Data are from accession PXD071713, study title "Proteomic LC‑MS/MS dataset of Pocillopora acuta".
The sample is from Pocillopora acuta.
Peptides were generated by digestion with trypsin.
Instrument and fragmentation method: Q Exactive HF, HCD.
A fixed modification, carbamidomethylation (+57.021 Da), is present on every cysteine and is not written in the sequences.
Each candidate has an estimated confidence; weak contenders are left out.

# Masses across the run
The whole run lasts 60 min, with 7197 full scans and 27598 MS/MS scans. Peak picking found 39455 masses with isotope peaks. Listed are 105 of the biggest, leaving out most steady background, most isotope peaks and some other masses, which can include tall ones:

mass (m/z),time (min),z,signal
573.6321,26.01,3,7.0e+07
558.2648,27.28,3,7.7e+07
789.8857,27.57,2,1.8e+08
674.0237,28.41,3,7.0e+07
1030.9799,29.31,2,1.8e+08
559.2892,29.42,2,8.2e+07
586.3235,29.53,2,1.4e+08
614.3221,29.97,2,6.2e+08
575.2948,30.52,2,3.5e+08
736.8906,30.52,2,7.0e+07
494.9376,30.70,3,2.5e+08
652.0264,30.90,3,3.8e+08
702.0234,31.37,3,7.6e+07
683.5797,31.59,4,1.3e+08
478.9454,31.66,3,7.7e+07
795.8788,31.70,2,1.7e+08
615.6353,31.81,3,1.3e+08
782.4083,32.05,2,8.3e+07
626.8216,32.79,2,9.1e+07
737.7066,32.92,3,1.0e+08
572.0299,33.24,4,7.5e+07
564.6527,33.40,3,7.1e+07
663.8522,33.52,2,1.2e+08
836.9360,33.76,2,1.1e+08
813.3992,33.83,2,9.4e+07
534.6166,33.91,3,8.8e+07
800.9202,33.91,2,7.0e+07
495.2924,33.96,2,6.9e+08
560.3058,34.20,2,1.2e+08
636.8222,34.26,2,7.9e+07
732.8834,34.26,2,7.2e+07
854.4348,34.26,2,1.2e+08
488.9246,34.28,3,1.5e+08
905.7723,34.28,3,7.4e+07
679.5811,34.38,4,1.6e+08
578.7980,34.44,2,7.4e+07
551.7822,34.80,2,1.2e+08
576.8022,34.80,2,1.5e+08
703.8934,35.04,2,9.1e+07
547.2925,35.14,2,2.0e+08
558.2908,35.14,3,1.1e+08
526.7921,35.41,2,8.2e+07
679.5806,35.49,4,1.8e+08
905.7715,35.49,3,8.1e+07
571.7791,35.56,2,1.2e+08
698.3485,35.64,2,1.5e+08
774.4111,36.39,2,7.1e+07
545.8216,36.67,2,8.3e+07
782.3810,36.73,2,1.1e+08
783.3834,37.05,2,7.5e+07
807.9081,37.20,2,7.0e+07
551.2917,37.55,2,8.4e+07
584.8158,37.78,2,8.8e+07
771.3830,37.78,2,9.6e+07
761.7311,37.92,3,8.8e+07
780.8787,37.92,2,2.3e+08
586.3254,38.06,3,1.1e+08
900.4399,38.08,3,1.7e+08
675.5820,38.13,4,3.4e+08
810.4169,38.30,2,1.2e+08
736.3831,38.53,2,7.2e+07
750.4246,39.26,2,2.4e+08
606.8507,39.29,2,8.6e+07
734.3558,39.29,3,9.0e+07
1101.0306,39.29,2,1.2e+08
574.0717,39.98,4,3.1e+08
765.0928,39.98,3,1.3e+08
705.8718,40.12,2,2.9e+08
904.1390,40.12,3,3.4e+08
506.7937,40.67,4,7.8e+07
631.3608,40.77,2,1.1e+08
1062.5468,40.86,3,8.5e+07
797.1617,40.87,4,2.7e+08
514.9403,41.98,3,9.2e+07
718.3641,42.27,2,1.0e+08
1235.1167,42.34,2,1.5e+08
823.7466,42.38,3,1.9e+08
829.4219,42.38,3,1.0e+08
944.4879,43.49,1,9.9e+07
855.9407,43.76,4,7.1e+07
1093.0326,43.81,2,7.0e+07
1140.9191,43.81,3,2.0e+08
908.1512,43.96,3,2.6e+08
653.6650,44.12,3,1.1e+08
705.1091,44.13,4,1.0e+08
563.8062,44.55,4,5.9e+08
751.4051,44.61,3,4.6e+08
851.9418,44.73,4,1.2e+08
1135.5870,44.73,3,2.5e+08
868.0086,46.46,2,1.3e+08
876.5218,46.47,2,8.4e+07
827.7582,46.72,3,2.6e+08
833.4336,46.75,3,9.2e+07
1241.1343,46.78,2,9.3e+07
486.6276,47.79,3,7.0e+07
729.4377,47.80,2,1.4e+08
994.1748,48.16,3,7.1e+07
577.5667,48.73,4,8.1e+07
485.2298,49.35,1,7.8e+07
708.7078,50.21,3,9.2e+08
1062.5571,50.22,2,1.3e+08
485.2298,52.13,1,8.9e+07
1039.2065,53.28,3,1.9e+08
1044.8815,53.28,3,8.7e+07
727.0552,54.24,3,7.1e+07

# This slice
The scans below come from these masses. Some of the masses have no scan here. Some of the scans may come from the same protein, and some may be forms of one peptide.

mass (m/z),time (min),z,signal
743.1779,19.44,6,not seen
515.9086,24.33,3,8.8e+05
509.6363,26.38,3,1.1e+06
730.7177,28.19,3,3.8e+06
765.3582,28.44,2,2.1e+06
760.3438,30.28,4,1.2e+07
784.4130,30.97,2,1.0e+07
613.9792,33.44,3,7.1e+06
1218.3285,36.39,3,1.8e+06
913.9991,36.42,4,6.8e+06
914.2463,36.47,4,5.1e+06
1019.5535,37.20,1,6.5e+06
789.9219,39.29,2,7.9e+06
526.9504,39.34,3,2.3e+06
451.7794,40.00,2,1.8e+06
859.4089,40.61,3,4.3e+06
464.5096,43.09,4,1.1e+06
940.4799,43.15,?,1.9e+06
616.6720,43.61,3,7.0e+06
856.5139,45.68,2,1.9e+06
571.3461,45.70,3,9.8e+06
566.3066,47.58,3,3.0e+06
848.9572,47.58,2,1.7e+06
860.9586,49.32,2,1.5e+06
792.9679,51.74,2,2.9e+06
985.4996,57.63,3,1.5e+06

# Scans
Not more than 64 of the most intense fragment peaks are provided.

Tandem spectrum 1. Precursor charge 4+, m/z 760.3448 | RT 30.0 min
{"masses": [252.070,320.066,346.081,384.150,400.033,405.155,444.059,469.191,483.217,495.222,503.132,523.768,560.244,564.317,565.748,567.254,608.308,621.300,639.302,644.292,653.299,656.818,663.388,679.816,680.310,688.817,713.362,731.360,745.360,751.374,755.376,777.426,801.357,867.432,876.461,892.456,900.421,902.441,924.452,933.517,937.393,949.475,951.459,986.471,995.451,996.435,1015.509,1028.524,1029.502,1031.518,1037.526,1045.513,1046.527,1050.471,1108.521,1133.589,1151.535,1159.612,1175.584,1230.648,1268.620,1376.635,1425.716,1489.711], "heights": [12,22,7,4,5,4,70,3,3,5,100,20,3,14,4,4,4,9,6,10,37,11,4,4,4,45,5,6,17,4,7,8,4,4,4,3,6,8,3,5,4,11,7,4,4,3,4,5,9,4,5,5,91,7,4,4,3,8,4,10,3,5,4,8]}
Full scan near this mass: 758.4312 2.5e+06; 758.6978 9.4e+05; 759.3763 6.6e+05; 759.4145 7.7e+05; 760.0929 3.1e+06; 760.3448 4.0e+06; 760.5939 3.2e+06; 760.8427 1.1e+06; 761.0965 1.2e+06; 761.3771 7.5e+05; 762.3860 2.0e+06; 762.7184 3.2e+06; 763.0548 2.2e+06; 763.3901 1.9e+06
Fragment matches: 949.475 (y8); 1046.527 (y9); 523.768 (y9(2+)); 1028.524 (y9-H2O); 1029.502 (y9-NH3)
Putative IDs:
* EDETSESKPAAMEVDKDEPVKTTEDEK via the M+1 peak | 0.60
* anything else | 0.40

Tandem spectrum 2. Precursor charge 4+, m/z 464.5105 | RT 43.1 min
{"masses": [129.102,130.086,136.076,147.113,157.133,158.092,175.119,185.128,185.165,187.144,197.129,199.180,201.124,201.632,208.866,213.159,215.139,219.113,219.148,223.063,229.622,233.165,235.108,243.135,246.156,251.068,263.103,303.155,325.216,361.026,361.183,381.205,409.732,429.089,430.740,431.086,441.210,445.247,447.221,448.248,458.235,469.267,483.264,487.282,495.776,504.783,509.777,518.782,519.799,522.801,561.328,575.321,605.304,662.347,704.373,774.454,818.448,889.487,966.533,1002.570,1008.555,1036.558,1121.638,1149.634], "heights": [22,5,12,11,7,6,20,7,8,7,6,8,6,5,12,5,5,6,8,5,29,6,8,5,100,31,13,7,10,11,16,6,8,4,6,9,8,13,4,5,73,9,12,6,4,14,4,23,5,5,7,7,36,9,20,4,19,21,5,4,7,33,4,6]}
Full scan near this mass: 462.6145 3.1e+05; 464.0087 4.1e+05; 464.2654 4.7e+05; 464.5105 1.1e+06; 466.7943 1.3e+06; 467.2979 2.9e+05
Fragment matches: 175.119 (y1); 246.156 (y2); 361.183 (y3); 458.235 (y4); 229.622 (y4(2+)); 605.304 (y5); 303.155 (y5(2+)); 704.373 (y6); 818.448 (b7); 409.732 (b7(2+)); 483.264 (b8(2+)); 1036.558 (b9); 518.782 (b9(2+)); 1149.634 (b10); 575.321 (b10(2+)); 158.092 (y1-NH3); 441.210 (y4-NH3); 509.777 (b9-H2O(2+)); 1008.555 (a9); 157.133 (internal AI-CO); 185.128 (internal AI); 185.165 (internal IV-CO); 187.144 (internal TI-CO); 197.129 (internal TI-H2O); 213.159 (internal IV); 215.139 (internal TI); 219.113 (internal FA); 235.108 (internal FD-CO); 263.103 (internal FD); 447.221 (internal DFAI)
Putative IDs:
* RKGTIFDFAIVFPDAR via the M+2 peak | 0.99

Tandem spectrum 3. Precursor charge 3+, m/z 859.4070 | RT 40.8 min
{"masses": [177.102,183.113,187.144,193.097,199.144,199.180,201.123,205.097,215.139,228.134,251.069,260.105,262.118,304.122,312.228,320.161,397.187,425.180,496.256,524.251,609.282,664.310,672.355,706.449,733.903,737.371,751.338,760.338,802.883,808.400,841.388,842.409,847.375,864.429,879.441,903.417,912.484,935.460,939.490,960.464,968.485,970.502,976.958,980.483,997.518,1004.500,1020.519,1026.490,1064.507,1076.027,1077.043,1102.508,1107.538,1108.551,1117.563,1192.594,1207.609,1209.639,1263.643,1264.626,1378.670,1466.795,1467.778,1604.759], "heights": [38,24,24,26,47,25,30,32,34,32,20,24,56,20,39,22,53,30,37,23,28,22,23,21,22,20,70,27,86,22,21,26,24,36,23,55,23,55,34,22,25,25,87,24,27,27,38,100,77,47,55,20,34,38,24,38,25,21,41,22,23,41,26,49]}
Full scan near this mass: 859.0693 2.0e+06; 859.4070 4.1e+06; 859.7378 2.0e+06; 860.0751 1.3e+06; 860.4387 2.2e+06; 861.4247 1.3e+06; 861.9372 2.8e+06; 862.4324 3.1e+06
Fragment matches: 664.310 (y6); 751.338 (y7); 864.429 (y8); 935.460 (y9); 1064.507 (y10); 1192.594 (y11); 1263.643 (y12); 1378.670 (y13); 1604.759 (y15); 802.883 (y15(2+)); 903.417 (y17(2+)); 976.958 (y18(2+)); 1026.490 (y19(2+)); 1076.027 (y20(2+)); 205.097 (b2); 262.118 (b3); 425.180 (b4); 524.251 (b5); 177.102 (a2); 397.187 (a4); 496.256 (a5); 183.113 (internal IS-H2O); 199.144 (internal VV); 201.123 (internal IS); 260.105 (internal MAG); 320.161 (internal GYV)
Putative IDs:
* GFGYVVFSNPEDAKEAISTMAGER via the M+1 peak | 0.99

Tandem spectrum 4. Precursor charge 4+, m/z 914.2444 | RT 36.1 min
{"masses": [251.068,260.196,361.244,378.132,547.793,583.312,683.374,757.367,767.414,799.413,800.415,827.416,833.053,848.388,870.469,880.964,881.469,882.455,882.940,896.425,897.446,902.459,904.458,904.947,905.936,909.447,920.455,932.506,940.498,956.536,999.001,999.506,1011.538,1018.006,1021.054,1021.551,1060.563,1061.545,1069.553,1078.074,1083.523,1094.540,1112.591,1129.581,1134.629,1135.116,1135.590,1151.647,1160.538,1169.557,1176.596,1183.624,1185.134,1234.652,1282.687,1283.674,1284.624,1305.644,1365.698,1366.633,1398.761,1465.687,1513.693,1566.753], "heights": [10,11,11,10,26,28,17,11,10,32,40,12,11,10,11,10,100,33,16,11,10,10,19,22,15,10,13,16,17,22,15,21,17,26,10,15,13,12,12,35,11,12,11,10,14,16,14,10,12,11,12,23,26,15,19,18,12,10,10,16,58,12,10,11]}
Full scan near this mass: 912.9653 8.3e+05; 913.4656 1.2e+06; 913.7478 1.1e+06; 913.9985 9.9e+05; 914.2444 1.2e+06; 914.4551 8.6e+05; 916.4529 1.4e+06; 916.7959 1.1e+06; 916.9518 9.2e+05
Fragment matches: 932.506 (y8); 1060.563 (y9); 1398.761 (y12); 956.536 (y17(2+)); 1021.054 (y18(2+)); 1078.074 (y19(2+)); 1134.629 (y20(2+)); 1185.134 (y21(2+)); 1234.652 (y22(2+)); 827.416 (b8); 940.498 (b9); 1011.538 (b10); 1112.591 (b11); 1183.624 (b12); 1282.687 (b13); 870.469 (b17(2+)); 1283.674 (y11-H2O); 1069.553 (y19-NH3(2+)); 547.793 (b11-H2O(2+)); 583.312 (b12-H2O(2+)); 683.374 (b14-H2O(2+)); 1021.551 (y18(2+) M+1)
Putative IDs:
* ACGVSRPVIATAVTINEGSQLKPQIQSLQQSIEK via the M+3 peak | 0.90

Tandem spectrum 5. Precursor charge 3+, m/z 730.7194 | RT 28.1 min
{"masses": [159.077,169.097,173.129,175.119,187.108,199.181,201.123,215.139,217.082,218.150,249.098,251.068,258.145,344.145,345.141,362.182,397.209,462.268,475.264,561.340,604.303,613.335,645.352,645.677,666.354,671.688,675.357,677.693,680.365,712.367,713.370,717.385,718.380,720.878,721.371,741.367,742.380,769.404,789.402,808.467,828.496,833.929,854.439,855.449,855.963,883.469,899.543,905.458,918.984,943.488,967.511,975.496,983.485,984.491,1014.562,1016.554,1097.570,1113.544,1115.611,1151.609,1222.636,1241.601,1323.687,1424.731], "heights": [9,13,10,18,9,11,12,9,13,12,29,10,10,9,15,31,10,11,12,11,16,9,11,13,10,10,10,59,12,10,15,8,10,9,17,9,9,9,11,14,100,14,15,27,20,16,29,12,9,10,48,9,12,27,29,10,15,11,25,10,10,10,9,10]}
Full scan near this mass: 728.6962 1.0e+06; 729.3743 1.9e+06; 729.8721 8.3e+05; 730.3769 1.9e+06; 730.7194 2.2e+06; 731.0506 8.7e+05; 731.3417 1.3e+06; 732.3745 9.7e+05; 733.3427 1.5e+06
Fragment matches: none made
Putative IDs: unknown
Seems to contain ions of: TDQTDAPGIVSSLR (2+), giving 175.119 (y1); 217.082 (b2); 345.141 (b3); 462.268 (y4); 561.340 (y5); 828.496 (y8); 1014.562 (y10); 1115.611 (y11)

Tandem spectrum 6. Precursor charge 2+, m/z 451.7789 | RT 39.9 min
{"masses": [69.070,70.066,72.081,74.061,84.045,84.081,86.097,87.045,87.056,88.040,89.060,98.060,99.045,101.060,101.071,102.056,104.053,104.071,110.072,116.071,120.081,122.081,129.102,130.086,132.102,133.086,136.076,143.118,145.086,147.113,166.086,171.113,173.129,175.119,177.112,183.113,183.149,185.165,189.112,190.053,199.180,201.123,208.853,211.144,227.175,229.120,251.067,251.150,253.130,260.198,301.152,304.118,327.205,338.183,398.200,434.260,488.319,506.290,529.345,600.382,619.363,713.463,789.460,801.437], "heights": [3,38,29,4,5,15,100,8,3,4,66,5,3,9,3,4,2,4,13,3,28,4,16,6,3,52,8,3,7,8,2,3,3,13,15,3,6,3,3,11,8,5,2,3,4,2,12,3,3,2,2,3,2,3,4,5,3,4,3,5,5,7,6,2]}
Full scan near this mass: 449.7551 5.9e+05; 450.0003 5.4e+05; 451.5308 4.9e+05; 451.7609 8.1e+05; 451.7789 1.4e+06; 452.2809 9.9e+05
Fragment matches: 175.119 (y1); 488.319 (y4); 619.363 (y5); 789.460 (y7); 171.113 (b2); 143.118 (a2); 86.097 (imm(L/I)); 104.053 (imm(M))
Putative IDs:
* IGIMSLIR | 0.80
* anything else | 0.20

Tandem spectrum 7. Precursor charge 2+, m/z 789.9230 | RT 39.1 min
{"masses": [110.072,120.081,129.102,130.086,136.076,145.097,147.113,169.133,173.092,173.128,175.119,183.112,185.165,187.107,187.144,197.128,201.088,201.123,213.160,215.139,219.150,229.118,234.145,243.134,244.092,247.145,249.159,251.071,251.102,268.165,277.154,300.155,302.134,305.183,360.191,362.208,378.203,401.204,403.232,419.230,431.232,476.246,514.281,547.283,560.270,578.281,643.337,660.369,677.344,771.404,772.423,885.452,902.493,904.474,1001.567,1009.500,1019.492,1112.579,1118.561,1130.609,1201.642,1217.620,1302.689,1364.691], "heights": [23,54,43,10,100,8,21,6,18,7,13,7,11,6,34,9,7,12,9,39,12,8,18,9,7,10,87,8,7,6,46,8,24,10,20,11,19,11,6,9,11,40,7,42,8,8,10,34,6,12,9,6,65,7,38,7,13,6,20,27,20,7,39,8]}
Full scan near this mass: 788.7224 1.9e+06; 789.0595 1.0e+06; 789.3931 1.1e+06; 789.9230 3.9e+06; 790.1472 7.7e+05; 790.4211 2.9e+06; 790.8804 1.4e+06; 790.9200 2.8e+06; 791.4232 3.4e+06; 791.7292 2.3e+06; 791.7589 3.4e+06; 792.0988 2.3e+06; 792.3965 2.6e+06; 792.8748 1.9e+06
Fragment matches: 147.113 (y1); 904.474 (y8); 1019.492 (y9); 1118.561 (y10); 1217.620 (y11); 1364.691 (y12); 215.139 (b2); 362.208 (b3); 129.102 (y1-H2O); 130.086 (y1-NH3); 197.128 (b2-H2O); 187.144 (a2); 120.081 (imm(F))
Putative IDs:
* TIFVVDDDATLELK | 0.90

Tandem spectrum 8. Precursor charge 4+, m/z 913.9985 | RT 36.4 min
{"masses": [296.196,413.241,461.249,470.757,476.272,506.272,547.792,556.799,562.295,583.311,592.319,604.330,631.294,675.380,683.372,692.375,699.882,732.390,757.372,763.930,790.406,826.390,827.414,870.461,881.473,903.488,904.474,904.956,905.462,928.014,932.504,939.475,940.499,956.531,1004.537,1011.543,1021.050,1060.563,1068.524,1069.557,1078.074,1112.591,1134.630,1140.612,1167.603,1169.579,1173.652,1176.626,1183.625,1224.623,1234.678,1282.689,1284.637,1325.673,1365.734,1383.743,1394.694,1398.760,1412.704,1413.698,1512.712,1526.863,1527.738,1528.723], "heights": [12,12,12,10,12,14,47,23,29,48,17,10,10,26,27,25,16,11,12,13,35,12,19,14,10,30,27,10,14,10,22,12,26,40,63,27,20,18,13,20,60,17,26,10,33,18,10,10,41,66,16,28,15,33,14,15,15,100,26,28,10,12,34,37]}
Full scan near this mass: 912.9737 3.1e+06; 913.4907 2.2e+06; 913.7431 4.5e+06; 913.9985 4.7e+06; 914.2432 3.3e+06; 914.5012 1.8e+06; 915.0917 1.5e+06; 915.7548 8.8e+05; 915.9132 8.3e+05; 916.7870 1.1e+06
Fragment matches: 476.272 (y4); 604.330 (y5); 732.390 (y6); 932.504 (y8); 1060.563 (y9); 1173.652 (y10); 1398.760 (y12); 699.882 (y12(2+)); 1526.863 (y13); 763.930 (y13(2+)); 928.014 (y16(2+)); 956.531 (y17(2+)); 1021.050 (y18(2+)); 1078.074 (y19(2+)); 1134.630 (y20(2+)); 1234.678 (y22(2+)); 631.294 (b6); 827.414 (b8); 940.499 (b9); 470.757 (b9(2+)); 1011.543 (b10); 506.272 (b10(2+)); 1112.591 (b11); 556.799 (b11(2+)); 1183.625 (b12); 592.319 (b12(2+)); 1282.689 (b13); 1383.743 (b14); 692.375 (b14(2+)); 870.461 (b17(2+)); 1069.557 (y19-NH3(2+)); 1176.626 (y21-NH3(2+)); 547.792 (b11-H2O(2+)); 583.311 (b12-H2O(2+)); 1365.734 (b14-H2O); 683.372 (b14-H2O(2+))
Putative IDs:
* ACGVSRPVIATAVTINEGSQLKPQIQSLQQSIEK via the M+2 peak | 0.99

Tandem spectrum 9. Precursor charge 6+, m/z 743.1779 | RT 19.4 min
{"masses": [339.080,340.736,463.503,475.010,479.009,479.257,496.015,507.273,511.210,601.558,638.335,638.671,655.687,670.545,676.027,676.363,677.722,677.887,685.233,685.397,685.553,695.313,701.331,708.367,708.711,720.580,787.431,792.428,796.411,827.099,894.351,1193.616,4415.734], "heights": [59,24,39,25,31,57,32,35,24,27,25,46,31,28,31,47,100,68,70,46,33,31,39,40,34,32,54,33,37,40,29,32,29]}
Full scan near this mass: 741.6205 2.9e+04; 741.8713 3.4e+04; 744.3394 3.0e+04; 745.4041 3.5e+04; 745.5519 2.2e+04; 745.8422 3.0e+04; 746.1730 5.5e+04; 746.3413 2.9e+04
Fragment matches: none made
Putative IDs: no confident match

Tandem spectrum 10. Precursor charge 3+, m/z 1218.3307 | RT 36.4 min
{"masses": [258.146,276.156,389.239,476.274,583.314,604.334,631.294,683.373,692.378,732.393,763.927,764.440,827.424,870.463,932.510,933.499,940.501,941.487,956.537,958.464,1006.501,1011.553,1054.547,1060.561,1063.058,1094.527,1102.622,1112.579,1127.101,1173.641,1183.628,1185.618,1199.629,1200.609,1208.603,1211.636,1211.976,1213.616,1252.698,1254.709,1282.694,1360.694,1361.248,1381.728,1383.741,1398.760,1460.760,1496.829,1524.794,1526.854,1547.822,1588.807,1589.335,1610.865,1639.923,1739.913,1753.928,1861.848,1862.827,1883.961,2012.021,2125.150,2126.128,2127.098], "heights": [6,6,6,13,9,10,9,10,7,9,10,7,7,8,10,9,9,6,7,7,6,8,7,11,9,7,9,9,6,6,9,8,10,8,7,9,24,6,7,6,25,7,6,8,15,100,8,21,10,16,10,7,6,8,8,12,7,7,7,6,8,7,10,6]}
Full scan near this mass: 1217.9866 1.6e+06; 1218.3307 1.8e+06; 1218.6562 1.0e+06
Fragment matches: 276.156 (y2); 389.239 (y3); 476.274 (y4); 604.334 (y5); 732.393 (y6); 932.510 (y8); 1060.561 (y9); 1173.641 (y10); 1398.760 (y12); 1526.854 (y13); 763.927 (y13(2+)); 1639.923 (y14); 956.537 (y17(2+)); 631.294 (b6); 827.424 (b8); 940.501 (b9); 1011.553 (b10); 1112.579 (b11); 1183.628 (b12); 1282.694 (b13); 1383.741 (b14); 692.378 (b14(2+)); 1496.829 (b15); 1610.865 (b16); 1739.913 (b17); 870.463 (b17(2+)); 1883.961 (b19); 2012.021 (b20); 1006.501 (b20(2+)); 1063.058 (b21(2+)); 1127.101 (b22(2+)); 258.146 (y2-H2O); 1381.728 (y12-NH3); 583.314 (b12-H2O(2+)); 683.373 (b14-H2O(2+)); 933.499 (b19-H2O(2+)); 1054.547 (b21-NH3(2+)); 1211.636 (precursor-H2O(3+)); 1211.976 (precursor-NH3(3+))
Putative IDs:
* ACGVSRPVIATAVTINEGSQLKPQIQSLQQSIEK via the M+2 peak | 0.99

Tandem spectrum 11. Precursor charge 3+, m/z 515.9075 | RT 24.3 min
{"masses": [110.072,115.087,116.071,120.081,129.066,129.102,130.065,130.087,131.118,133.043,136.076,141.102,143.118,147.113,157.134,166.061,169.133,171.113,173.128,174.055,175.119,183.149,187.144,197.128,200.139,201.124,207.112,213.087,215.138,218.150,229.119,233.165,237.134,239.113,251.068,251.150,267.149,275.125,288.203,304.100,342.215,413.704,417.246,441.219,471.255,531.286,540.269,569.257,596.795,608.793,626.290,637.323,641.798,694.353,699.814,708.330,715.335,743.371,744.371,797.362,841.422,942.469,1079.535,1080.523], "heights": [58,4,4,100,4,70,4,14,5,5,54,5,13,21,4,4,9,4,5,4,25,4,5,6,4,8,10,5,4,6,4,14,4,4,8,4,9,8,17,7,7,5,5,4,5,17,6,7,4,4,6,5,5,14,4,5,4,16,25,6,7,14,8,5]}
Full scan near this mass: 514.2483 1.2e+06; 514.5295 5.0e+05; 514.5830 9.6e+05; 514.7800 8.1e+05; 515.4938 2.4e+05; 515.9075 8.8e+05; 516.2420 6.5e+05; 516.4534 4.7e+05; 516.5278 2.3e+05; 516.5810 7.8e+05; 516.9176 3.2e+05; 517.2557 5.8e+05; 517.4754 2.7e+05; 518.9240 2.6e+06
Fragment matches: 147.113 (y1); 218.150 (y2); 569.257 (y9(2+)); 626.290 (y10(2+)); 699.814 (y11(2+)); 129.102 (y1-H2O); 130.087 (y1-NH3); 200.139 (y2-H2O); 201.124 (y2-NH3); 267.149 (a2); 110.072 (imm(H)); 120.081 (imm(F)); 136.076 (imm(Y))
Putative IDs:
* FFNHEM[Oxidation]TLEYAK | 0.90

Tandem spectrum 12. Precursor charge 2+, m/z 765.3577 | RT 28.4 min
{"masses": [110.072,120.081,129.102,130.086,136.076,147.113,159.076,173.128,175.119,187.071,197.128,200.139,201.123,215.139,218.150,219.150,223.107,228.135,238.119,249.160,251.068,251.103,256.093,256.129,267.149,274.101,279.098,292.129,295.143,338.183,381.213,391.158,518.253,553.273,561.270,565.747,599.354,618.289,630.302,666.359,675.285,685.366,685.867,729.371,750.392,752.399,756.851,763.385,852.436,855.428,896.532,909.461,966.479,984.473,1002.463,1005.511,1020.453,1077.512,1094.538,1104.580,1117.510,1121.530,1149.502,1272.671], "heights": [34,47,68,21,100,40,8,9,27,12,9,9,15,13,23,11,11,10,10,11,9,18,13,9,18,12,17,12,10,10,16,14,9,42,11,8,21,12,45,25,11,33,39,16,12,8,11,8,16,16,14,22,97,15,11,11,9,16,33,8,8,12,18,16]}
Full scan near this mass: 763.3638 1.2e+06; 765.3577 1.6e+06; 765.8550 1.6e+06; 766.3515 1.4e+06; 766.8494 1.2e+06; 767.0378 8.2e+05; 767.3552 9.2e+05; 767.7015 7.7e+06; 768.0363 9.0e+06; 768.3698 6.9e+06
Compared with scan 11, the neutral mass is about 16.00 Da lighter. The peaks in common include that scan's y1 and y2. Shifted by that mass, divided by the ion's charge: scan 11's y9(2+) to 561.270, y10(2+) to 618.289.
Fragment matches: 147.113 (y1); 218.150 (y2); 381.213 (y3); 855.428 (y7); 984.473 (y8); 1121.530 (y9); 561.270 (y9(2+)); 618.289 (y10(2+)); 295.143 (b2); 675.285 (b5); 1020.453 (b8); 1149.502 (b9); 129.102 (y1-H2O); 130.086 (y1-NH3); 200.139 (y2-H2O); 201.123 (y2-NH3); 267.149 (a2); 756.851 (precursor-NH3(2+)); 197.128 (internal TL-H2O); 215.139 (internal TL); 110.072 (imm(H)); 120.081 (imm(F)); 136.076 (imm(Y))
Putative IDs:
* FFNHEMTLEYAK | 0.99
Likely co-fragmented peptide: TGPPAVELTTADEVK (2+), giving 159.076 (b2); 256.129 (b3); 763.385 (y7); 1005.511 (y9); 1104.580 (y10); 1272.671 (y12)

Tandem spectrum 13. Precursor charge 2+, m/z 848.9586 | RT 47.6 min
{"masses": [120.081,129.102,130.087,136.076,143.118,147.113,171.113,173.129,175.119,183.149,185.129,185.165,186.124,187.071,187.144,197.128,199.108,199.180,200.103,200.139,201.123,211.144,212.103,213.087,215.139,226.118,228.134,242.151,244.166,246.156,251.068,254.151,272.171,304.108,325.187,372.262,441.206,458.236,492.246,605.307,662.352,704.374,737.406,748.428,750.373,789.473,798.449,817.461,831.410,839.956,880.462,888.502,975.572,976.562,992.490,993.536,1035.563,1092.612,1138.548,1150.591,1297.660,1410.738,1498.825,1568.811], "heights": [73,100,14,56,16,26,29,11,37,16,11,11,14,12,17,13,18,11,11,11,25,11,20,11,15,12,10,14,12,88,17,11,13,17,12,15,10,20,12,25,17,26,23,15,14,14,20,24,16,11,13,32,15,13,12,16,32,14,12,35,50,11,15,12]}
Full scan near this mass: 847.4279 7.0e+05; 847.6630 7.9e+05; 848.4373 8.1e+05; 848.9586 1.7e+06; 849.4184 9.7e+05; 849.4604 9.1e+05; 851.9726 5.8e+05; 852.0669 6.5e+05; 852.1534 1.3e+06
Fragment matches: 175.119 (y1); 246.156 (y2); 458.236 (y4); 605.307 (y5); 704.374 (y6); 817.461 (y7); 888.502 (y8); 1035.563 (y9); 1150.591 (y10); 1297.660 (y11); 1410.738 (y12); 1568.811 (y14); 186.124 (b2); 662.352 (b6); 880.462 (b8); 993.536 (b9); 1092.612 (b10); 441.206 (y4-NH3); 839.956 (precursor-H2O(2+)); 185.129 (internal AI); 187.071 (internal DA); 187.144 (internal TI-CO); 197.128 (internal TI-H2O); 213.087 (internal PD); 215.139 (internal TI); 120.081 (imm(F))
Putative IDs:
* KGTIFDFAIVFPDAR | 0.99

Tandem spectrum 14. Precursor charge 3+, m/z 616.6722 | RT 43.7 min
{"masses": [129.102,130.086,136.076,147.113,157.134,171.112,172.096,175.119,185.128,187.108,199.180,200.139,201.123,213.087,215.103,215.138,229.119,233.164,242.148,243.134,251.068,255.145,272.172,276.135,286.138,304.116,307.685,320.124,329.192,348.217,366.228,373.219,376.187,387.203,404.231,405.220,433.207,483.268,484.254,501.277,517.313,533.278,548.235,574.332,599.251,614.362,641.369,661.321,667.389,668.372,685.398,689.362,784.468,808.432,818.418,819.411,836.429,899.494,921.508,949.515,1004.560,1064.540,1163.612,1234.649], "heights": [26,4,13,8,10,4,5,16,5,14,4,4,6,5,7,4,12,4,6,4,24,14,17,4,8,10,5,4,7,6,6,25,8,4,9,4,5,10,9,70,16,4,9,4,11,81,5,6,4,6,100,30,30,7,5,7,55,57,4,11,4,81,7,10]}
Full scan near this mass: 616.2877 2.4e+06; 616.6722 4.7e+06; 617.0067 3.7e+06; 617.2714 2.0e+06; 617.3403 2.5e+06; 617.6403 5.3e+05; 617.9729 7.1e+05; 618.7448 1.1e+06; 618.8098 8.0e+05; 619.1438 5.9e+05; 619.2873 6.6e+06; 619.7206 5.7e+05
Fragment matches: 175.119 (y1); 272.172 (y2); 373.219 (y3); 501.277 (y4); 614.362 (y5); 307.685 (y5(2+)); 685.398 (y6); 784.468 (y7); 899.494 (y8); 404.231 (b3); 517.313 (b4); 574.332 (b5); 689.362 (b6); 836.429 (b7); 949.515 (b8); 1064.540 (b9); 1163.612 (b10); 1234.649 (b11); 255.145 (y2-NH3); 483.268 (y4-H2O); 484.254 (y4-NH3); 667.389 (y6-H2O); 668.372 (y6-NH3); 387.203 (b3-NH3); 818.418 (b7-H2O); 819.411 (b7-NH3); 808.432 (a7); 157.134 (internal AI-CO); 171.112 (internal IG); 185.128 (internal AI); 187.108 (internal DV-CO); 201.123 (internal ID-CO); 215.103 (internal DV); 229.119 (internal ID); 242.148 (internal QI); 276.135 (internal FQ); 286.138 (internal IGD); 320.124 (internal GDF); 376.187 (internal DFI); 433.207 (internal IGDF)
Putative IDs:
* KFQIGDFIDVAIQTPR | 0.99

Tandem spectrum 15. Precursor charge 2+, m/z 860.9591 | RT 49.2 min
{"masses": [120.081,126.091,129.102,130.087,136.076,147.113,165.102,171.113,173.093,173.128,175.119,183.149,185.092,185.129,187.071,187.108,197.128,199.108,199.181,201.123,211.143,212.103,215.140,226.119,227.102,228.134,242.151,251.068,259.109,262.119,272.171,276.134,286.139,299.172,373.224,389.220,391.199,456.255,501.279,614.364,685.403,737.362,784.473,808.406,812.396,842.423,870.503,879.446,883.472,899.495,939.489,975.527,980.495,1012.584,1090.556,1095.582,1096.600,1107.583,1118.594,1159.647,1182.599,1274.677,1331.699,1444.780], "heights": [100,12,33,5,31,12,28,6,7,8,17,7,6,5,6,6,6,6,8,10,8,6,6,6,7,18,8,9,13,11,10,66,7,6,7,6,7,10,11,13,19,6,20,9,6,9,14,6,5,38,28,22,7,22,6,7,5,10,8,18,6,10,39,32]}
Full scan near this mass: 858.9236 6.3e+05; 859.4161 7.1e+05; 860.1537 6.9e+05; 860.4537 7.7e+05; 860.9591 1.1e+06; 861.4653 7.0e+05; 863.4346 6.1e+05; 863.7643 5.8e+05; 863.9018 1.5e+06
Fragment matches: 175.119 (y1); 272.171 (y2); 373.224 (y3); 501.279 (y4); 614.364 (y5); 685.403 (y6); 784.473 (y7); 899.495 (y8); 1012.584 (y9); 1159.647 (y10); 1274.677 (y11); 1331.699 (y12); 1444.780 (y13); 276.134 (b2); 389.220 (b3); 259.109 (b2-NH3); 171.113 (internal IG); 185.129 (internal AI); 199.108 (internal TP); 242.151 (internal QI); 286.139 (internal IGD); 299.172 (internal QIG); 120.081 (imm(F))
Putative IDs:
* FQIGDFIDVAIQTPR via the M+1 peak | 0.99

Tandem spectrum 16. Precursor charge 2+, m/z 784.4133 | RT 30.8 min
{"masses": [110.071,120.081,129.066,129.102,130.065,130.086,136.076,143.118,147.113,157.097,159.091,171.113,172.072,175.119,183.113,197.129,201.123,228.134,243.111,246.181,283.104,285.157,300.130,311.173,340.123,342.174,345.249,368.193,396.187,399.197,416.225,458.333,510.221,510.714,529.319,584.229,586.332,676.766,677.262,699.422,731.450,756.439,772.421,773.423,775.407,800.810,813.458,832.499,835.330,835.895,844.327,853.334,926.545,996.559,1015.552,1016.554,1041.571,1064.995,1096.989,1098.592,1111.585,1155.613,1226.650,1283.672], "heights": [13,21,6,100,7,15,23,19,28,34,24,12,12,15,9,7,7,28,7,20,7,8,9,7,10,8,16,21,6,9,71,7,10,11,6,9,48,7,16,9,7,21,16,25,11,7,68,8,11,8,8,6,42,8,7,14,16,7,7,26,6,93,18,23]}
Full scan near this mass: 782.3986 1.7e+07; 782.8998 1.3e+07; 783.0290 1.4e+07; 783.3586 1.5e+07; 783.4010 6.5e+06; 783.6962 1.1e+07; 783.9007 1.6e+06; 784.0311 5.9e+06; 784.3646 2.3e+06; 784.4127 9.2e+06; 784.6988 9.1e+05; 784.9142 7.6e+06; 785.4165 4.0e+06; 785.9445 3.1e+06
Fragment matches: 175.119 (y1); 416.225 (y4); 586.332 (y6); 699.422 (y7); 756.439 (y8); 813.458 (y9); 926.545 (y10); 1041.571 (y11); 1098.592 (y12); 1155.613 (y13); 1226.650 (y14); 1283.672 (y15); 171.113 (b2); 285.157 (b3); 342.174 (b4); 399.197 (y4-NH3); 396.187 (b5-NH3); 143.118 (a2); 775.407 (precursor-H2O(2+)); 129.066 (internal GA); 172.072 (internal NG); 228.134 (internal LN); 243.111 (internal NGA); 300.130 (internal NGAG)
Putative IDs:
* GLNGAGGDLGGIGLP[Oxidation]GAR | 0.70
* anything else | 0.30

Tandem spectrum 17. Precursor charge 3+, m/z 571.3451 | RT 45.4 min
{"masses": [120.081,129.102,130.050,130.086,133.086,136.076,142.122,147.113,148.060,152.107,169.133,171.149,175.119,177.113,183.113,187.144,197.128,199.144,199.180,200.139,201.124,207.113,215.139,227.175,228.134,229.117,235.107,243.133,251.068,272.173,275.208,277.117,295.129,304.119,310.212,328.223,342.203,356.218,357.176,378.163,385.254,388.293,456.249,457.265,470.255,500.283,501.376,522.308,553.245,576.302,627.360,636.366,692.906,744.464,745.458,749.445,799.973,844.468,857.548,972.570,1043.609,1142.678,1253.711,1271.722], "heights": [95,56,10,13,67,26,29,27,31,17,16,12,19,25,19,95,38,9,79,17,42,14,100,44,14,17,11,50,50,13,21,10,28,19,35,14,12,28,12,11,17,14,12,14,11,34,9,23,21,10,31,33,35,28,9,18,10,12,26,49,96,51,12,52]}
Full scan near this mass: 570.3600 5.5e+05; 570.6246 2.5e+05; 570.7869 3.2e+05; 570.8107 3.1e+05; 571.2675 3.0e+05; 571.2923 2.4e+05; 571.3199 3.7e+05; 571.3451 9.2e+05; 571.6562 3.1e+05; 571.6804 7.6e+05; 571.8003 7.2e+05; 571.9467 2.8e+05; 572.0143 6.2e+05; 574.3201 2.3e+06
Fragment matches: 147.113 (y1); 275.208 (y2); 388.293 (y3); 501.376 (y4); 744.464 (y6); 857.548 (y7); 972.570 (y8); 1043.609 (y9); 522.308 (y9(2+)); 1142.678 (y10); 1271.722 (y11); 636.366 (y11(2+)); 692.906 (y12(2+)); 749.445 (y13(2+)); 799.973 (y14(2+)); 215.139 (b2); 328.223 (b3); 129.102 (y1-H2O); 130.086 (y1-NH3); 1253.711 (y11-H2O); 627.360 (y11-H2O(2+)); 197.128 (b2-H2O); 310.212 (b3-H2O); 187.144 (a2); 199.180 (internal LI-CO); 200.139 (internal LN-CO); 201.124 (internal EV-CO); 227.175 (internal LI); 228.134 (internal LN); 229.117 (internal EV); 243.133 (internal IE); 342.203 (internal IEV); 356.218 (internal LIE); 357.176 (internal LNE); 457.265 (internal TLIE)
Putative IDs:
* LTLIEVADLNELLKK | 0.99

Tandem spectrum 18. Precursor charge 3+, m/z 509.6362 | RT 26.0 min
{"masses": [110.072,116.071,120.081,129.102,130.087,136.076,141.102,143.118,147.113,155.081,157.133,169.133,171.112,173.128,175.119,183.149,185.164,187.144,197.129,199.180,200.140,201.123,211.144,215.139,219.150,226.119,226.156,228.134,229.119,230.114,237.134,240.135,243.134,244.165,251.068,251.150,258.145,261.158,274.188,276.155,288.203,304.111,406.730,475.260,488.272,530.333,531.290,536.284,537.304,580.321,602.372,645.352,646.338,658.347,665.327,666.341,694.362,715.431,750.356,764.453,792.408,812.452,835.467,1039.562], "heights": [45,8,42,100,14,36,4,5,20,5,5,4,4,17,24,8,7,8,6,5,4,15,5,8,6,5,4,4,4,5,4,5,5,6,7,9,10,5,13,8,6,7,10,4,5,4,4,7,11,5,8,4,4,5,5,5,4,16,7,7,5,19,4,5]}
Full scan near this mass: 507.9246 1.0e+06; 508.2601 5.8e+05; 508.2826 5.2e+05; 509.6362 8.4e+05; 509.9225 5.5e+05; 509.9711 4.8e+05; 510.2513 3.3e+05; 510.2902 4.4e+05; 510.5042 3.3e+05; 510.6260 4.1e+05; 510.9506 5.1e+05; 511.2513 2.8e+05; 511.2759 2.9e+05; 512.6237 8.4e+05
Fragment matches: 147.113 (y1); 276.155 (y2); 812.452 (y7); 406.730 (y7(2+)); 602.372 (b6); 129.102 (y1-H2O); 130.087 (y1-NH3); 258.145 (y2-H2O); 228.134 (internal GGL); 537.304 (internal PPKVD); 666.341 (internal PPKVDE); 120.081 (imm(F))
Putative IDs:
* KLFVGGLPPKVDEK | 0.90

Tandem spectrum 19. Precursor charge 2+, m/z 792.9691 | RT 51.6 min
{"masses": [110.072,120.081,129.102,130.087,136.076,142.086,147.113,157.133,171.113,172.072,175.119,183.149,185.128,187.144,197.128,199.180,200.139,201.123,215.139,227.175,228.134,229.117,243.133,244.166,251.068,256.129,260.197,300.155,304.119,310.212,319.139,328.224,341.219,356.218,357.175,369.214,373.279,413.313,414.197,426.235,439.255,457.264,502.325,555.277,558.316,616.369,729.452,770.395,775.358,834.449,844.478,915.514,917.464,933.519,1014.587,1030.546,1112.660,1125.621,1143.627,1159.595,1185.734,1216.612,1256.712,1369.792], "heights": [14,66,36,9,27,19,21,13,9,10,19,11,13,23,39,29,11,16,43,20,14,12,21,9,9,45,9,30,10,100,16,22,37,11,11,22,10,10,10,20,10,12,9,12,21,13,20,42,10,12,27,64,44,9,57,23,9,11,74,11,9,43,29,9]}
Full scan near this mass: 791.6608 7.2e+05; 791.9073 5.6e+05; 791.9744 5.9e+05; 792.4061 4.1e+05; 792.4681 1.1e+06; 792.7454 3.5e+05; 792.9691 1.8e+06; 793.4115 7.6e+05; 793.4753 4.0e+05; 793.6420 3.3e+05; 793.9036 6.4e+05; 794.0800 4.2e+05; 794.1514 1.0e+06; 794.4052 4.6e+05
Fragment matches: 147.113 (y1); 260.197 (y2); 373.279 (y3); 502.325 (y4); 616.369 (y5); 729.452 (y6); 844.478 (y7); 915.514 (y8); 1014.587 (y9); 1143.627 (y10); 1256.712 (y11); 1369.792 (y12); 215.139 (b2); 328.224 (b3); 129.102 (y1-H2O); 130.087 (y1-NH3); 1125.621 (y10-H2O); 197.128 (b2-H2O); 310.212 (b3-H2O); 187.144 (a2); 171.113 (internal VA); 199.180 (internal LI-CO); 200.139 (internal LN-CO); 201.123 (internal EV-CO); 227.175 (internal LI); 228.134 (internal LN); 229.117 (internal EV); 243.133 (internal IE); 300.155 (internal EVA); 356.218 (internal LIE); 357.175 (internal LNE); 414.197 (internal ADLN); 457.264 (internal TLIE)
Putative IDs:
* LTLIEVADLNELLK via the M+1 peak | 0.99

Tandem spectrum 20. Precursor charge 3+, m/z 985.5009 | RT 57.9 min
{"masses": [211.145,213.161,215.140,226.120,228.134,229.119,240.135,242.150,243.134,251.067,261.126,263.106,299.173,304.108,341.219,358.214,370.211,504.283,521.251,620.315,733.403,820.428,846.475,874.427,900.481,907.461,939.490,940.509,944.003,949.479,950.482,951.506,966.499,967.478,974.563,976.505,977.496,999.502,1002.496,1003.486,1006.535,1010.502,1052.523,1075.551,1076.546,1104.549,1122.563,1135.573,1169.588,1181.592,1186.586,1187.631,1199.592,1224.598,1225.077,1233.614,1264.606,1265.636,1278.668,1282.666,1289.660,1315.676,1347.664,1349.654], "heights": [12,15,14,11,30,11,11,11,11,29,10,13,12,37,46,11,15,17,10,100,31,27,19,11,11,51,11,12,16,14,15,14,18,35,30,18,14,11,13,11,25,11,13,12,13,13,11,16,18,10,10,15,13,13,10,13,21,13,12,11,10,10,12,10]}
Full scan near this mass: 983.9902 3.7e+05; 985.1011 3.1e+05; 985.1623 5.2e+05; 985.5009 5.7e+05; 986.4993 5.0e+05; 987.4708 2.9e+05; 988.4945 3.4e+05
Fragment matches: 620.315 (y5); 733.403 (y6); 820.428 (y7); 907.461 (y8); 1006.535 (y9); 1135.573 (y10); 1264.606 (y11); 228.134 (b2); 341.219 (b3); 504.283 (b4); 974.563 (b8); 358.214 (internal PLF)
Putative IDs:
* NLLYPLFITDEADALEEVSSLPGQYR via the M+1 peak | 0.90

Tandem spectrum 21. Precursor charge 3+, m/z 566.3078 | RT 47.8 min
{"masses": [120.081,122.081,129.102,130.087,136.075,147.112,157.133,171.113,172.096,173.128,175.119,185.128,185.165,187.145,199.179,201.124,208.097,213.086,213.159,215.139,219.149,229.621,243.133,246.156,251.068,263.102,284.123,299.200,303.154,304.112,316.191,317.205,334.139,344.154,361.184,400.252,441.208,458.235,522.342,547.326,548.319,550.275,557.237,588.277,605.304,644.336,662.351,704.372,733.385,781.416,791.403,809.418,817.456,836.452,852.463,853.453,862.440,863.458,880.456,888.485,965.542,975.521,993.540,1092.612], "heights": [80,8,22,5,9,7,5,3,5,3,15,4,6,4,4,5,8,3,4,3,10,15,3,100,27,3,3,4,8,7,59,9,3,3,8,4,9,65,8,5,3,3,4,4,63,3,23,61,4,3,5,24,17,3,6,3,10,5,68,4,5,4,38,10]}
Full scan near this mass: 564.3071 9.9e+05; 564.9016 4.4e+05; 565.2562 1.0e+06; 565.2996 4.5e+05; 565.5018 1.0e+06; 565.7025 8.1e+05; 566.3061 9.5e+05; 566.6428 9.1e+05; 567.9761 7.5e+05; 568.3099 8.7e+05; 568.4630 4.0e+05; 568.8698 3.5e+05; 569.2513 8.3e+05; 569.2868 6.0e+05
Same neutral mass as scan 13, in a different charge state and at about the same time. Recurring here: scan 13's b10, y1, y2, y4, y5, y6, y7 and y8.
Fragment matches: 175.119 (y1); 246.156 (y2); 361.184 (y3); 458.235 (y4); 229.621 (y4(2+)); 605.304 (y5); 303.154 (y5(2+)); 704.372 (y6); 817.456 (y7); 888.485 (y8); 400.252 (b4); 547.326 (b5); 662.351 (b6); 809.418 (b7); 880.456 (b8); 993.540 (b9); 1092.612 (b10); 344.154 (y3-NH3); 441.208 (y4-NH3); 588.277 (y5-NH3); 644.336 (b6-H2O); 791.403 (b7-H2O); 862.440 (b8-H2O); 975.521 (b9-H2O); 852.463 (a8); 965.542 (a9); 157.133 (internal AI-CO); 185.128 (internal AI); 185.165 (internal IV-CO); 187.145 (internal TI-CO); 213.086 (internal PD); 213.159 (internal IV); 215.139 (internal TI); 263.102 (internal FD); 284.123 (internal PDA); 334.139 (internal DFA); 120.081 (imm(F))
Putative IDs:
* KGTIFDFAIVFPDAR | 0.99

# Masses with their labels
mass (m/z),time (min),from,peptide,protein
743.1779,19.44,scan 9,not assigned,-
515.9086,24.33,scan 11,FFNHEM[Oxidation]TLEYAK,RRM domain-containing protein (A0A3M6TA27)
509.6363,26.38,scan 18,KLFVGGLPPKVDEK,RRM domain-containing protein (A0A3M6TA27)
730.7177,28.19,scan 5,not assigned,-
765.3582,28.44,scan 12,FFNHEMTLEYAK,RRM domain-containing protein (A0A3M6TA27)
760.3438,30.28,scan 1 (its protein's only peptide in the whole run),EDETSESKPAAMEVDKDEPVKTTEDEK via the M+1 peak (uncertain),"DNA helicase (A0A3M6TWK6), if the peptide is right (rests on one peptide)"
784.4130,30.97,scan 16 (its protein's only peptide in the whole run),GLNGAGGDLGGIGLP[Oxidation]GAR (uncertain),"Fibrillar collagen NC1 domain-containing protein (A0AAU9VRY1), if the peptide is right (rests on one peptide)"
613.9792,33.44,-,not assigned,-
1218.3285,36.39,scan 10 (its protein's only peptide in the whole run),ACGVSRPVIATAVTINEGSQLKPQIQSLQQSIEK via the M+2 peak,Ribosomal protein eL8/eL30/eS12/Gadd45 domain-containing protein (A0AAU9VUF8) (rests on one peptide)
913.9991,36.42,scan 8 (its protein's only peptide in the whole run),ACGVSRPVIATAVTINEGSQLKPQIQSLQQSIEK via the M+2 peak,Ribosomal protein eL8/eL30/eS12/Gadd45 domain-containing protein (A0AAU9VUF8) (rests on one peptide)
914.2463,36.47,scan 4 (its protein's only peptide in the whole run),ACGVSRPVIATAVTINEGSQLKPQIQSLQQSIEK via the M+3 peak,Ribosomal protein eL8/eL30/eS12/Gadd45 domain-containing protein (A0AAU9VUF8) (rests on one peptide)
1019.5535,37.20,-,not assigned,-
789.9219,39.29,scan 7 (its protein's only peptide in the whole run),TIFVVDDDATLELK,Glucosamine-6-phosphate isomerase (A0A3M6TJU7) (rests on one peptide)
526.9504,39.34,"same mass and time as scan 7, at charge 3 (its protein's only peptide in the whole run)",TIFVVDDDATLELK,Glucosamine-6-phosphate isomerase (A0A3M6TJU7) (rests on one peptide)
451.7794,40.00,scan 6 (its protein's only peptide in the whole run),IGIMSLIR (uncertain),"DNA helicase (A0A3M6TWK6), if the peptide is right (rests on one peptide)"
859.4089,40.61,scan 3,GFGYVVFSNPEDAKEAISTMAGER via the M+1 peak,RRM domain-containing protein (A0A3M6TA27)
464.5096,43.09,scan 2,RKGTIFDFAIVFPDAR via the M+2 peak,18 kDa Sin3-associated polypeptide (A0A3M6UPB1)
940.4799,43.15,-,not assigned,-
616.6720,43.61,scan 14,KFQIGDFIDVAIQTPR,18 kDa Sin3-associated polypeptide (A0A3M6UPB1)
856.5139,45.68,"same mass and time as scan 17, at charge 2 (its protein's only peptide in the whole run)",LTLIEVADLNELLKK,Large ribosomal subunit protein bL12m (A0A3M6UG73) (rests on one peptide)
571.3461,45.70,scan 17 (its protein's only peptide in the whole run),LTLIEVADLNELLKK,Large ribosomal subunit protein bL12m (A0A3M6UG73) (rests on one peptide)
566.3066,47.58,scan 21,KGTIFDFAIVFPDAR,18 kDa Sin3-associated polypeptide (A0A3M6UPB1)
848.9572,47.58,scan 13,KGTIFDFAIVFPDAR,18 kDa Sin3-associated polypeptide (A0A3M6UPB1)
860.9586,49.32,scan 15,FQIGDFIDVAIQTPR via the M+1 peak,18 kDa Sin3-associated polypeptide (A0A3M6UPB1)
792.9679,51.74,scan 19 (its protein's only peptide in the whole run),LTLIEVADLNELLK via the M+1 peak,Large ribosomal subunit protein bL12m (A0A3M6UG73) (rests on one peptide)
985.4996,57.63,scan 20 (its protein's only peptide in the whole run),NLLYPLFITDEADALEEVSSLPGQYR via the M+1 peak,porphobilinogen synthase (A0A3M6TSJ8) (rests on one peptide)

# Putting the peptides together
- Scans 2, 13, 14, 15 and 21: 4 peptides of 18 kDa Sin3-associated polypeptide (pdam_00013330, A0A3M6UPB1, Pocillopora damicornis). These scans cover residues 103-118 and 147-162 of its 170 residues.
- Scans 3, 11, 12 and 18: 3 peptides of RRM domain-containing protein (pdam_00014775, A0A3M6TA27, Pocillopora damicornis). These scans cover residues 68-81, 109-132 and 136-147 of its 472 residues.
- Scans 17 and 19: 2 peptides of Large ribosomal subunit protein bL12m (pdam_00004240, A0A3M6UG73, Pocillopora damicornis). These scans cover residues 86-100 of its 207 residues.